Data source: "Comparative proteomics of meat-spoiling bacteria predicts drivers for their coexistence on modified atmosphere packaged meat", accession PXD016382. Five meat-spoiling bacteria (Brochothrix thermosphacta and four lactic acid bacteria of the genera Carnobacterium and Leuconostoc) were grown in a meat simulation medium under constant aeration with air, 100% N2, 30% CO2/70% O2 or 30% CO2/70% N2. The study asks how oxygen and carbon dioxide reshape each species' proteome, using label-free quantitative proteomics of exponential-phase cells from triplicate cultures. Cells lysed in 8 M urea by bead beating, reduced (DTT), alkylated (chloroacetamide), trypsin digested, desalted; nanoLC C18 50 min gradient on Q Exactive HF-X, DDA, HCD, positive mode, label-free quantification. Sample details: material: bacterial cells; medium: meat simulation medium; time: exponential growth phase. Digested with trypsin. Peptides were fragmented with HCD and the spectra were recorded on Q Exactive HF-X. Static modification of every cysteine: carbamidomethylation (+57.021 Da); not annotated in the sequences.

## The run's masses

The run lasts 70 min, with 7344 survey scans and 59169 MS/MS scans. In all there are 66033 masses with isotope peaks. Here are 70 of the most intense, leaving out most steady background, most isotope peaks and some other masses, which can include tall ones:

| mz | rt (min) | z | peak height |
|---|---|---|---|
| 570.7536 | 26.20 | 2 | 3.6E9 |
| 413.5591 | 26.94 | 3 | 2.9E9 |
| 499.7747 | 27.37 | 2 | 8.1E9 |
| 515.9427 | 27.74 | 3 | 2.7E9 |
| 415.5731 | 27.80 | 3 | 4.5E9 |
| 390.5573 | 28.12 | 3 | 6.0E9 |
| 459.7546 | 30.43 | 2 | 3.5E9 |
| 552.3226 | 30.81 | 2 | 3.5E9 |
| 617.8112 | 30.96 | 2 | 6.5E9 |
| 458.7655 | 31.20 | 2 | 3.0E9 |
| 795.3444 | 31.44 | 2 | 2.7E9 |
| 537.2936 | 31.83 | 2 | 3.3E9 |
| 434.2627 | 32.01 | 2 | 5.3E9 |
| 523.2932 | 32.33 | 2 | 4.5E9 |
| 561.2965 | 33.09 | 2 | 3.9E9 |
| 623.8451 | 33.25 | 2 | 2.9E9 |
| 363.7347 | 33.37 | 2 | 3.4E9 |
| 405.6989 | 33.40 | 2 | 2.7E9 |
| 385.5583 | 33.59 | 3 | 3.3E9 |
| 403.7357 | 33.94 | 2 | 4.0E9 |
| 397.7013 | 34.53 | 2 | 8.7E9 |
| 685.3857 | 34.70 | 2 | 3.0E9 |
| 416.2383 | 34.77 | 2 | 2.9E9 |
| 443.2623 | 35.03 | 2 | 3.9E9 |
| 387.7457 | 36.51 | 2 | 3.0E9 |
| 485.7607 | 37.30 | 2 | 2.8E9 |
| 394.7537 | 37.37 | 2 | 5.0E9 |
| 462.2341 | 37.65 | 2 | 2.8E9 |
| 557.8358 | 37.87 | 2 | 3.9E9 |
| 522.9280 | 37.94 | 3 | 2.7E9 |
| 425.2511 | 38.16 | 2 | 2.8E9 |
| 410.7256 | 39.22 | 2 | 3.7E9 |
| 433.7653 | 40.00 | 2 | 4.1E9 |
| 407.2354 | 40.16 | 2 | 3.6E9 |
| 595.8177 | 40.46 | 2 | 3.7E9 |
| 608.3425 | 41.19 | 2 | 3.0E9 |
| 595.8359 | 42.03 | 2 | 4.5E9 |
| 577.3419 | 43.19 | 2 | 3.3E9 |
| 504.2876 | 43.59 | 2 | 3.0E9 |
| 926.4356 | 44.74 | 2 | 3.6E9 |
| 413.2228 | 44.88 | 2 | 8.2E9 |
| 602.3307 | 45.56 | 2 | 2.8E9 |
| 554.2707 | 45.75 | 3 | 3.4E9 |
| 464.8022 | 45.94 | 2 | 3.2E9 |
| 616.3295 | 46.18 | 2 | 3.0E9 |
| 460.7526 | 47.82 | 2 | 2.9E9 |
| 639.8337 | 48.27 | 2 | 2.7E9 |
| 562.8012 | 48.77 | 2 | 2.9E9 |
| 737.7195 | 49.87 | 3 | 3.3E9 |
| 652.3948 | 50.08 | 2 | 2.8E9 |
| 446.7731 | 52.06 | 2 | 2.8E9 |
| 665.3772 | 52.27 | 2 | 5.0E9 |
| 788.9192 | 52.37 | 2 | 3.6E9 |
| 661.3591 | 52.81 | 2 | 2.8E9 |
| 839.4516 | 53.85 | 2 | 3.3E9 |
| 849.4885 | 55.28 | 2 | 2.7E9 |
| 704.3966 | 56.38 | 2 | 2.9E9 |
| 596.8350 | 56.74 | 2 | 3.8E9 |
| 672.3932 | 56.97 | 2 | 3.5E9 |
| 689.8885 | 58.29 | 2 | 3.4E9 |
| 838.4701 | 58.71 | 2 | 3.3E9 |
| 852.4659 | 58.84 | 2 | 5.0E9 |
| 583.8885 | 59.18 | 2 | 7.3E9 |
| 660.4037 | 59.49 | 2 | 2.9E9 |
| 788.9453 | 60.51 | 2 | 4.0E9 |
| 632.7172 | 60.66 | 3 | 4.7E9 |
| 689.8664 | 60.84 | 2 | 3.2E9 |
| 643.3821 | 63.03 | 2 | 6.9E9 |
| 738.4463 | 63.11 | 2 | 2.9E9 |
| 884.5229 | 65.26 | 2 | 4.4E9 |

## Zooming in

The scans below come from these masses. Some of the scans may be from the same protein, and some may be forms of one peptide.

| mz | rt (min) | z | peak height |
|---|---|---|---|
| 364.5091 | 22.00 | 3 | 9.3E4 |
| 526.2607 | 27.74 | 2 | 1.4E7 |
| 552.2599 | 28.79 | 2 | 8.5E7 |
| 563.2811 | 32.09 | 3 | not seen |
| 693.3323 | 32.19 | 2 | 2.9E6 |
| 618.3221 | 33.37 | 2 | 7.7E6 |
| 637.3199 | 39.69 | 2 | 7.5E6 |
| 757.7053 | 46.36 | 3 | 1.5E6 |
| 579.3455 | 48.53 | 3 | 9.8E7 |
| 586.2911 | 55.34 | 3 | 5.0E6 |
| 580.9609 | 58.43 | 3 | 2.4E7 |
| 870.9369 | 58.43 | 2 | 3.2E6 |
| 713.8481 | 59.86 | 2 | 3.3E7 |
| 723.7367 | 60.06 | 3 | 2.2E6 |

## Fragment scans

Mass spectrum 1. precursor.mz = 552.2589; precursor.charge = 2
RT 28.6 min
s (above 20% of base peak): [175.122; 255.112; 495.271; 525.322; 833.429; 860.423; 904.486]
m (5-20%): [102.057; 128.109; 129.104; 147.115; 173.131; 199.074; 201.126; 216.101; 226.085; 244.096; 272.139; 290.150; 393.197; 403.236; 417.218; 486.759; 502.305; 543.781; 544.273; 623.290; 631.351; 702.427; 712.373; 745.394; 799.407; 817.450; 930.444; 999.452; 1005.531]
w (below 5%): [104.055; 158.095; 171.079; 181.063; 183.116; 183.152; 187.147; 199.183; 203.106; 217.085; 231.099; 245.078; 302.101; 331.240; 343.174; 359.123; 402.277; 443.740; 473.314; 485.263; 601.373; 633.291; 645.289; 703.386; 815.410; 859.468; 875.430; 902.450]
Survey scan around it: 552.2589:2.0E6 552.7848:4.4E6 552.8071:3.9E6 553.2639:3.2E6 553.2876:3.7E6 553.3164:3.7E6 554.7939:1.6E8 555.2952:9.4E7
Peaks accounted for: 175.12 y1, 290.15 y2, 403.24 y3, 502.31 y4, 631.35 y5, 745.39 y6, 860.42 y7, 244.10 b2, 359.12 b3, 158.10 y1-NH3, 272.14 y2-H2O, 226.09 b2-H2O, 216.10 a2, 102.06 imm E
Possible sequences:
  NEDNEVIDR - 99%
Probably co-isolated: VTSDTQAAALK, 2+, precursor 552.81. Ions: 147.12 y1, 201.13 b2, 331.24 y3, 402.28 y4, 473.31 y5, 601.37 y6, 702.43 y7, 817.45 y8, 904.49 y9, 1005.53 y10

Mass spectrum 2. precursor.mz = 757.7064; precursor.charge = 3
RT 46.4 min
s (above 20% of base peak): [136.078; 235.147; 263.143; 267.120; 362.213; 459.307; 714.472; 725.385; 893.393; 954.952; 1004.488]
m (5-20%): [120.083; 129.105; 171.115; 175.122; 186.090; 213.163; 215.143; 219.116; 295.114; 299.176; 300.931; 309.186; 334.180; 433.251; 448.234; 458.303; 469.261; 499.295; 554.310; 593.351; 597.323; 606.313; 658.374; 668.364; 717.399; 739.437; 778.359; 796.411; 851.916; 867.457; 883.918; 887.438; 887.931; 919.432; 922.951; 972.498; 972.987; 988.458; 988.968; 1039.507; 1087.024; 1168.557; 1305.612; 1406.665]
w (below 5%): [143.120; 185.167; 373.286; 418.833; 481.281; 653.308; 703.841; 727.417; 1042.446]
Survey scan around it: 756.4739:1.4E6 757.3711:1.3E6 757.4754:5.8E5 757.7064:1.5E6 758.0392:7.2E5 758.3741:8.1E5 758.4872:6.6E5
Peaks accounted for: 175.12 y1, 469.26 y3, 597.32 y5, 668.36 y6, 725.39 y7, 867.46 y9, 1039.51 y11, 1168.56 y12, 1305.61 y13, 653.31 y13^2, 1406.67 y14, 703.84 y14^2, 883.92 y17^2, 919.43 y18^2, 954.95 y19^2, 1004.49 y20^2, 263.14 b2, 362.21 b3, 433.25 b4, 851.92 y17-CH4SO^2, 887.44 y18-CH4SO^2, 922.95 y19-CH4SO^2, 235.15 a2, 143.12 internal-VA-CO, 171.12 internal-VA, 186.09 internal-AN, 219.12 internal-AF, 334.18 internal-YVA, 120.08 imm F, 136.08 imm Y, 887.93 y18-CH4SO^2 13C
Possible sequences:
  VYVAANM[+15.9949]VTHEGDAAGAGAFFR isolated at M+1 - 99%

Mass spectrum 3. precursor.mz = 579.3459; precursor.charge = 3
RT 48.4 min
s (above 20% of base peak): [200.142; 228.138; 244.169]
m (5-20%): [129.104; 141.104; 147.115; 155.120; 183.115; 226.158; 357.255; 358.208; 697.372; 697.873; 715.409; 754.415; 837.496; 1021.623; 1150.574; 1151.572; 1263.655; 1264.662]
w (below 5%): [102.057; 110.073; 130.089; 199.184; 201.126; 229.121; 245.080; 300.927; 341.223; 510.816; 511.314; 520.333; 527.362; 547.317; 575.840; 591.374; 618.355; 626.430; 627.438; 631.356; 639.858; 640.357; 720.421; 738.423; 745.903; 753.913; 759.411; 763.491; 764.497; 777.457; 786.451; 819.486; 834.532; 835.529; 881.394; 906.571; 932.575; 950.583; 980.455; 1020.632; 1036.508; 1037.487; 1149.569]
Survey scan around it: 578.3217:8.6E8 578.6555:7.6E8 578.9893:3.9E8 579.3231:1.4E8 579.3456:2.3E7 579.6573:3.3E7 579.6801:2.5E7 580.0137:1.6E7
Peaks accounted for: 147.12 y1, 547.32 y5, 618.36 y6, 715.41 y7, 358.21 y7^2, 786.45 y8, 738.42 b6, 837.50 b7, 950.58 b8, 1021.62 b9, 511.31 b9^2, 129.10 y1-H2O, 130.09 y1-NH3, 591.37 b5-H2O, 720.42 b6-H2O, 819.49 b7-H2O, 932.58 b8-H2O, 102.06 a1
Possible sequences:
  ELIRPEVLAPAGTLEK - 90%
Probably co-isolated: NILDEENAAHVGIIPK, 3+, precursor 578.32. Ions: 228.14 b2, 244.17 y2, 341.22 b3, 357.26 y3, 527.36 y5, 626.43 y6, 763.49 y7, 834.53 y8

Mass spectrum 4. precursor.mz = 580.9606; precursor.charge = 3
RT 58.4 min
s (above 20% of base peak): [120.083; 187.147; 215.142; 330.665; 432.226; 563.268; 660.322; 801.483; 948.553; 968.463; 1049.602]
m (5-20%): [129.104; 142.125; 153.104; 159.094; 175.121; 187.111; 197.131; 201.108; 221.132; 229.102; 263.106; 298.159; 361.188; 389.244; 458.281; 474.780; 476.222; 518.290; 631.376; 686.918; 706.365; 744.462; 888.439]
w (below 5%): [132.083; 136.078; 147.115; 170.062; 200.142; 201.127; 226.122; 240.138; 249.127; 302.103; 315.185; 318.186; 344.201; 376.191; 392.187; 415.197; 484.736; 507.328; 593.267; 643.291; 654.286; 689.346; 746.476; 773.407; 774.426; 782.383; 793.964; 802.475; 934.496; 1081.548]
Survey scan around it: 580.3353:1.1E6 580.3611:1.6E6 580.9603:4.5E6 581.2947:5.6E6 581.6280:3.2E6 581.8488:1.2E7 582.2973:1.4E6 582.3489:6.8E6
Peaks accounted for: 175.12 y1, 361.19 y3, 432.23 y4, 563.27 y5, 660.32 y6, 330.67 y6^2, 773.41 y7, 888.44 y8, 315.19 b2, 706.37 b5, 968.46 b7, 484.74 b7^2, 1081.55 b8, 415.20 y4-NH3, 643.29 y6-NH3, 298.16 b2-NH3, 476.22 b7-NH3^2, 201.11 internal-PM-CO, 229.10 internal-PM, 263.11 internal-FD, 376.19 internal-DLF, 392.19 internal-YDL, 120.08 imm F, 136.08 imm Y, 159.09 imm W
Possible sequences:
  WKYDLFDLPMAGER - 99%
Probably co-isolated: ITFGLIELEK, 2+, precursor 581.85. Ions: 147.12 y1, 215.14 b2, 389.24 y3, 518.29 y4, 631.38 y5, 744.46 y6, 801.48 y7, 948.55 y8, 1049.60 y9

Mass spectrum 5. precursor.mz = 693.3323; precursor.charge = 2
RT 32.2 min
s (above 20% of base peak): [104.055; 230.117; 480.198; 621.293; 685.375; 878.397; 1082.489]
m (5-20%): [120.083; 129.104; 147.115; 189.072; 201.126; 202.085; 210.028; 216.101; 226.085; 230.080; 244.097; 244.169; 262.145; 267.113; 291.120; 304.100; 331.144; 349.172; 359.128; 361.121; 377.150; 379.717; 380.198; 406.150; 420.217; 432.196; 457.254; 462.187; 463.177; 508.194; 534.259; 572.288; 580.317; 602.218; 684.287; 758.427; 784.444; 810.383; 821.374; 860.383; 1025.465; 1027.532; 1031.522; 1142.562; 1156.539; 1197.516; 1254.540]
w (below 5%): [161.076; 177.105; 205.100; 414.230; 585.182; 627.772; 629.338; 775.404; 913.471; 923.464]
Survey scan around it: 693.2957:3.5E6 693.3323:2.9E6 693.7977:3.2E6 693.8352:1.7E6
Compared with scan 1, this peptide measures about 282.15 Da heavier. Recurring here: scan 1's b2 and b3. Moved by the same mass: scan 1's y2 to 572.29 (y5 here), y3 to 685.38 (y6 here), y4 to 784.44 (y7 here), y6 to 1027.53 (y9 here), y7 to 1142.56 (y10 here).
Peaks accounted for: 230.12 y2, 457.25 y4, 572.29 y5, 685.38 y6, 784.44 y7, 1027.53 y9, 1142.56 y10, 244.10 b2, 359.13 b3, 602.22 b5, 1156.54 b10, 226.09 b2-H2O, 585.18 b5-NH3, 216.10 a2
Possible sequences:
  NEDNEVIDRAPN - 99%

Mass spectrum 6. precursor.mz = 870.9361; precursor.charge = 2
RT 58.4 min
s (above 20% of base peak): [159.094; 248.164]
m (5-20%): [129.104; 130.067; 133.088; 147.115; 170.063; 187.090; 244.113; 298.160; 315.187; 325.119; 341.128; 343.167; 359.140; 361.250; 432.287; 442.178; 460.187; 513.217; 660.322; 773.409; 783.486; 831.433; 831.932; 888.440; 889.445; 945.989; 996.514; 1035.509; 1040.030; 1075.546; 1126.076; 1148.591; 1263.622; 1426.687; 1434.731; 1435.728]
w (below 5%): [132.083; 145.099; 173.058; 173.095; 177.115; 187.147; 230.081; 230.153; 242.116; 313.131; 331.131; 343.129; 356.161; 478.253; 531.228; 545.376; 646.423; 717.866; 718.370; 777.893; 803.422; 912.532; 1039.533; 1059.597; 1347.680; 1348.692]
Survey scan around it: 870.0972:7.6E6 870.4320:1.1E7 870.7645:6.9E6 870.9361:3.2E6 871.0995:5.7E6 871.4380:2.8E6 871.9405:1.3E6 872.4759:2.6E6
Same neutral mass as scan 4, at another charge and at about the same time. The peaks in common include scan 4's b2, y6, y7 and y8.
Peaks accounted for: 660.32 y6, 773.41 y7, 888.44 y8, 1035.51 y9, 1148.59 y10, 1263.62 y11, 1426.69 y12, 777.89 y13^2, 315.19 b2, 478.25 b3, 298.16 b2-NH3, 159.09 imm W
Possible sequences:
  WKYDLFDLPMAGER - 99%

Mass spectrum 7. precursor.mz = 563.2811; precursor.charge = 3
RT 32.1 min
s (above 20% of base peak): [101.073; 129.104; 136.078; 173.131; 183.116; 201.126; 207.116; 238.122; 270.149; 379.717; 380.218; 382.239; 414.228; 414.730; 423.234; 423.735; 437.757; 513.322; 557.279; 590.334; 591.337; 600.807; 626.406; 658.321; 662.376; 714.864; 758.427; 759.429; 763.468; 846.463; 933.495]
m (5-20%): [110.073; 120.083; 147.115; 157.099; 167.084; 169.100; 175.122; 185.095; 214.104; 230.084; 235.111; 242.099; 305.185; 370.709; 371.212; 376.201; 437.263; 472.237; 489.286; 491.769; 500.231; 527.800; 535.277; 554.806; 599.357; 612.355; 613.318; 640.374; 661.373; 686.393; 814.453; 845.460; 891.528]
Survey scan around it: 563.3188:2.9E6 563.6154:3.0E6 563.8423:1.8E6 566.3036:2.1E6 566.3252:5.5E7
Peaks accounted for: 175.12 y1, 238.12 y4^2, 759.43 y6, 380.22 y6^2, 846.46 y7, 423.74 y7^2, 658.32 y11^2, 714.86 y12^2, 613.32 y5-H2O, 371.21 y6-H2O^2, 414.73 y7-H2O^2, 242.10 b2-H2O, 557.28 precursor-H2O^3, 110.07 imm H
Possible sequences:
  CVLSNHMSKRDANR - 50%

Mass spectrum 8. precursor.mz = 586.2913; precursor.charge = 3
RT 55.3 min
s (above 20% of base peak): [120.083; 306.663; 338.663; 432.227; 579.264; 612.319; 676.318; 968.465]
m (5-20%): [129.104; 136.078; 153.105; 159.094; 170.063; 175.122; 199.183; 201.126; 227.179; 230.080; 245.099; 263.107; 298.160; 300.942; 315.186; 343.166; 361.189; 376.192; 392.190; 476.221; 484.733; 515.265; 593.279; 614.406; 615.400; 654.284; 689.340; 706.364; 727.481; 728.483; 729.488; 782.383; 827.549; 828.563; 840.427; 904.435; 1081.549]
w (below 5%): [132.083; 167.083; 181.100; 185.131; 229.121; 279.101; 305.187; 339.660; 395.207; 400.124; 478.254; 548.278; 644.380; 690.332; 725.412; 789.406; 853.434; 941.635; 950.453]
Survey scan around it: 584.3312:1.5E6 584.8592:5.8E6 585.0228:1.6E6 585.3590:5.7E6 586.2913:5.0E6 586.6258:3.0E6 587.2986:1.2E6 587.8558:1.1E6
Relative to scan 4, this peptide measures about 15.99 Da heavier. Shared peaks include scan 4's b2, b5, b7, b7^2, b8, y1, y3 and y4. Moved by the same mass, divided by the ion's charge: that scan's y5 to 579.26, y6 to 676.32, y6^2 to 338.66, y7 to 789.41, y8 to 904.44.
Peaks accounted for: 175.12 y1, 361.19 y3, 181.10 y3^2, 432.23 y4, 579.26 y5, 676.32 y6, 338.66 y6^2, 789.41 y7, 395.21 y7^2, 904.44 y8, 315.19 b2, 478.25 b3, 593.28 b4, 706.36 b5, 853.43 b6, 968.47 b7, 484.73 b7^2, 1081.55 b8, 515.27 y5-CH4SO, 612.32 y6-CH4SO, 306.66 y6-CH4SO^2, 840.43 y8-CH4SO, 298.16 b2-NH3, 689.34 b5-NH3, 950.45 b7-H2O, 476.22 b7-NH3^2, 690.33 b11-NH3^2, 201.13 internal-DL-CO, 229.12 internal-DL, 245.10 internal-PM[+15.9949], 263.11 internal-FD, 279.10 internal-YD, 376.19 internal-DLF, 392.19 internal-YDL, 120.08 imm F, 136.08 imm Y, 159.09 imm W
Possible sequences:
  WKYDLFDLPM[+15.9949]AGER - 99%

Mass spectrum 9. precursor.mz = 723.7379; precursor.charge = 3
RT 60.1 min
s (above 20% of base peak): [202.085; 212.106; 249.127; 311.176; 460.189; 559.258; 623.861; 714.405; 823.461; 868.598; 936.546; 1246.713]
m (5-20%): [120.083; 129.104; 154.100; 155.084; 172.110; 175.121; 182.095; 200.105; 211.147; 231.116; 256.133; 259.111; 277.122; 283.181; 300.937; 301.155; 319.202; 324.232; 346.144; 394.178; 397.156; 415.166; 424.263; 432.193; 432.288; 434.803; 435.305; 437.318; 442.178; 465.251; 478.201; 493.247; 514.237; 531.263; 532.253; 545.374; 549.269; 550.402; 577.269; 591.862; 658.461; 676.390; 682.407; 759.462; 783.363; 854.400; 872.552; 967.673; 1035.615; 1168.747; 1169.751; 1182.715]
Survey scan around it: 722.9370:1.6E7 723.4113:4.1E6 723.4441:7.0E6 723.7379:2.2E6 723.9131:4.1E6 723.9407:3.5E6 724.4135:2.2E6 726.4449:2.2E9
Peaks accounted for: 783.36 y6, 854.40 y7, 211.15 b4-NH3^2, 120.08 imm F
Possible sequences:
  KIPVYAFVGQVLAYDEQTK - 60%

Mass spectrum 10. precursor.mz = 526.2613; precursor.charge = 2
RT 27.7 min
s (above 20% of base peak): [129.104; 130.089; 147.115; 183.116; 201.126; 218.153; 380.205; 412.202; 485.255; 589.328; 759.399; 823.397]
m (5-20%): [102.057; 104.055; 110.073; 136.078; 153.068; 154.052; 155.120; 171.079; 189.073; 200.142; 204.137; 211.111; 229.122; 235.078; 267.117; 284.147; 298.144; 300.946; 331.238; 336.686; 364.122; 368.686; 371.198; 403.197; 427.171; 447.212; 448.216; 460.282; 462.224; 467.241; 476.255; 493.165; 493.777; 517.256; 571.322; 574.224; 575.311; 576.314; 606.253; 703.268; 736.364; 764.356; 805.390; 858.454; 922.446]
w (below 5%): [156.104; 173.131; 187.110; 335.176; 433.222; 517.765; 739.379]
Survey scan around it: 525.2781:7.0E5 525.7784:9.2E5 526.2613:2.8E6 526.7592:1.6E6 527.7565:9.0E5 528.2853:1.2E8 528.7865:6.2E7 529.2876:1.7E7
Peaks accounted for: 147.12 y1, 218.15 y2, 331.24 y3, 460.28 y4, 589.33 y5, 736.36 y6, 368.69 y6^2, 823.40 y7, 412.20 y7^2, 229.12 b2, 129.10 y1-H2O, 130.09 y1-NH3, 200.14 y2-H2O, 336.69 y6-CH4SO^2, 759.40 y7-CH4SO, 805.39 y7-H2O, 380.21 y7-CH4SO^2, 403.20 y7-H2O^2, 211.11 b2-H2O, 298.14 b3-H2O, 574.22 b5-H2O, 703.27 b6-H2O, 102.06 a1, 201.13 a2, 517.26 precursor-H2O^2, 187.11 internal-VS, 235.08 internal-SM[+15.9949], 364.12 internal-SM[+15.9949]E, 493.17 internal-SM[+15.9949]EE, 104.06 imm M
Possible sequences:
  EVSM[+15.9949]EEIAK - 99%

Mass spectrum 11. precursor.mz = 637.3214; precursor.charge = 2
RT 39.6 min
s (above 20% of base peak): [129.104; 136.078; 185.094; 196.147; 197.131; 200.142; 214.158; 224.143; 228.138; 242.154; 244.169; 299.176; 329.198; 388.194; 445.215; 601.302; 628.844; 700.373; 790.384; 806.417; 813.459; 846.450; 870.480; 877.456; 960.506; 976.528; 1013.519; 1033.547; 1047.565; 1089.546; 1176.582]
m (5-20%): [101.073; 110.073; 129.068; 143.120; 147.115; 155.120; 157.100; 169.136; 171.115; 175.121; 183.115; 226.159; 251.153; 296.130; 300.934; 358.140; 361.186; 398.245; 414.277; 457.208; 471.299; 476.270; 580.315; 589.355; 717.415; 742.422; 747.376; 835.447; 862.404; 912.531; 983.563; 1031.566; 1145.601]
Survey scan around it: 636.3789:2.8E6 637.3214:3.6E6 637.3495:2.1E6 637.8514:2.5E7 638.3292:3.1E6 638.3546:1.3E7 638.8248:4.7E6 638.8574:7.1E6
Peaks accounted for: 175.12 y1, 329.20 y3, 476.27 y4, 589.36 y5, 717.42 y6, 846.45 y7, 960.51 y8, 1089.55 y9, 1176.58 y10, 185.09 b2, 296.13 b3-H2O, 157.10 a2, 101.07 imm Q
Possible sequences:
  PSENEQLFGPR - 99%

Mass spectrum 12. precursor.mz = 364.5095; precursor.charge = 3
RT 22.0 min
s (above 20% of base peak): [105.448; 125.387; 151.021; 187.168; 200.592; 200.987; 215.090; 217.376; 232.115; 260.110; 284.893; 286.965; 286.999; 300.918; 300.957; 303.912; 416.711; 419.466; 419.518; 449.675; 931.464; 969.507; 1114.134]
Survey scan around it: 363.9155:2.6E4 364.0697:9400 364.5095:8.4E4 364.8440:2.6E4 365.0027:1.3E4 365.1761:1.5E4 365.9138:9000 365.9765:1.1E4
Peaks accounted for: 931.46 y8, 260.11 b2, 232.12 a2
Possible sequences:
  CVLSNHM[+15.9949]SK - 90%

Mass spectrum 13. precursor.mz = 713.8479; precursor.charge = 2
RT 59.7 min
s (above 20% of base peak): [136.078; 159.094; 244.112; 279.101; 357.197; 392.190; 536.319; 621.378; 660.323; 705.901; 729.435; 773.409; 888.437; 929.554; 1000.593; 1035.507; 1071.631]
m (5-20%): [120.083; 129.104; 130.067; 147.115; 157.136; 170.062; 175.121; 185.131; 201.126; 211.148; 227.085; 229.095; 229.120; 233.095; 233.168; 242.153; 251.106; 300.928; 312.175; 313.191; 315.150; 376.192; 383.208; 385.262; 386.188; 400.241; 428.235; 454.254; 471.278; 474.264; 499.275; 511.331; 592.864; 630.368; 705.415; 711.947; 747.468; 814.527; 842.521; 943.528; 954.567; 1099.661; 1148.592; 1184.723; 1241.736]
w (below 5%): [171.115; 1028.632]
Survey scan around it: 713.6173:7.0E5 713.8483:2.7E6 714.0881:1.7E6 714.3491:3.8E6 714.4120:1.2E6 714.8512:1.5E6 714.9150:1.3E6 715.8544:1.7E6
Against scan 6, this peptide measures about 314.18 Da lighter. The peaks in common include that scan's y6, y7, y8, y9 and y10.
Peaks accounted for: 175.12 y1, 660.32 y6, 773.41 y7, 888.44 y8, 1035.51 y9, 1148.59 y10, 279.10 b2, 392.19 b3, 251.11 a2, 376.19 internal-DLF, 120.08 imm F, 136.08 imm Y
Possible sequences:
  YDLFDLPMAGER - 99%

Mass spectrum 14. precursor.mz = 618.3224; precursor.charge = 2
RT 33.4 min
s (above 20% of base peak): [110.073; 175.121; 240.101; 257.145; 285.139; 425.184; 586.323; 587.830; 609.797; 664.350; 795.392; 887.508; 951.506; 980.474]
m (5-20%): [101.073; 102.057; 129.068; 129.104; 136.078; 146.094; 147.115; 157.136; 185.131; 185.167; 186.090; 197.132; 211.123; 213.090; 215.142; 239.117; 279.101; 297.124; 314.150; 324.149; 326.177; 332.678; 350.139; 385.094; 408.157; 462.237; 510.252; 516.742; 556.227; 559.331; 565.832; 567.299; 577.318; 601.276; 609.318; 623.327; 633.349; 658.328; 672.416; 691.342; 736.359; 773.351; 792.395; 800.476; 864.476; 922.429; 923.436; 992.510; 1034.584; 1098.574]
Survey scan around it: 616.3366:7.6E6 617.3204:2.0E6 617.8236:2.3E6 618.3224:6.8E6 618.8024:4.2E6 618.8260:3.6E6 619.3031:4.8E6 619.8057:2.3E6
Peaks accounted for: 175.12 y1, 623.33 y5, 864.48 y7, 951.51 y8, 1098.57 y9, 285.14 b2, 559.33 y5-CH4SO, 672.42 y6-CH4SO, 800.48 y7-CH4SO, 887.51 y8-CH4SO, 1034.58 y9-CH4SO, 257.15 a2, 586.32 precursor-CH4SO^2, 609.32 precursor-H2O^2, 101.07 imm Q, 110.07 imm H
Possible sequences:
  HFSQIITSM[+15.9949]R - 99%
Probably co-isolated: QQGQMPGSTFR, 2+, precursor 618.80. Ions: 314.15 b3, 567.30 y5, 664.35 y6, 795.39 y7, 980.47 y9

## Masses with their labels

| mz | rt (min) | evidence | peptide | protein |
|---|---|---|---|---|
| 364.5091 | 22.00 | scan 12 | CVLSNHM[+15.9949]SK | yrrO |
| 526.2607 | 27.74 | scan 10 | EVSM[+15.9949]EEIAK | yrrO |
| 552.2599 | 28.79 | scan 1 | NEDNEVIDR | yrrO |
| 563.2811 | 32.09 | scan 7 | CVLSNHMSKRDANR (only a guess) | yrrO, if the peptide is right |
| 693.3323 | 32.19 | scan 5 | NEDNEVIDRAPN | yrrO |
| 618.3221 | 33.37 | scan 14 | HFSQIITSM[+15.9949]R | yrrO |
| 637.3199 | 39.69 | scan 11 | PSENEQLFGPR | yrrO |
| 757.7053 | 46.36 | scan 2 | VYVAANM[+15.9949]VTHEGDAAGAGAFFR isolated at M+1 | yrrO |
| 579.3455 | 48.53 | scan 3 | ELIRPEVLAPAGTLEK | yrrO |
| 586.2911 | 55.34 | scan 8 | WKYDLFDLPM[+15.9949]AGER | yrrO |
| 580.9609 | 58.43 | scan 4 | WKYDLFDLPMAGER | yrrO |
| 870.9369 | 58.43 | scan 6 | WKYDLFDLPMAGER | yrrO |
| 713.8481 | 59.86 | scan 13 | YDLFDLPMAGER | yrrO |
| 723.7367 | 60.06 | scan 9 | KIPVYAFVGQVLAYDEQTK (uncertain) | yrrO, if the peptide is right |

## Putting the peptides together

- Scans 1, 2, 3, 4, 5, 6, 8, 10, 11, 12, 13 and 14: 10 peptides of Collagenase-like protease (yrrO, A0A1D2LTC6). These scans cover residues 4-19, 66-87, 147-155, 180-188, 202-215, 312-322 and 367-388 of its 411 residues. Scans 7 and 9 may belong here too.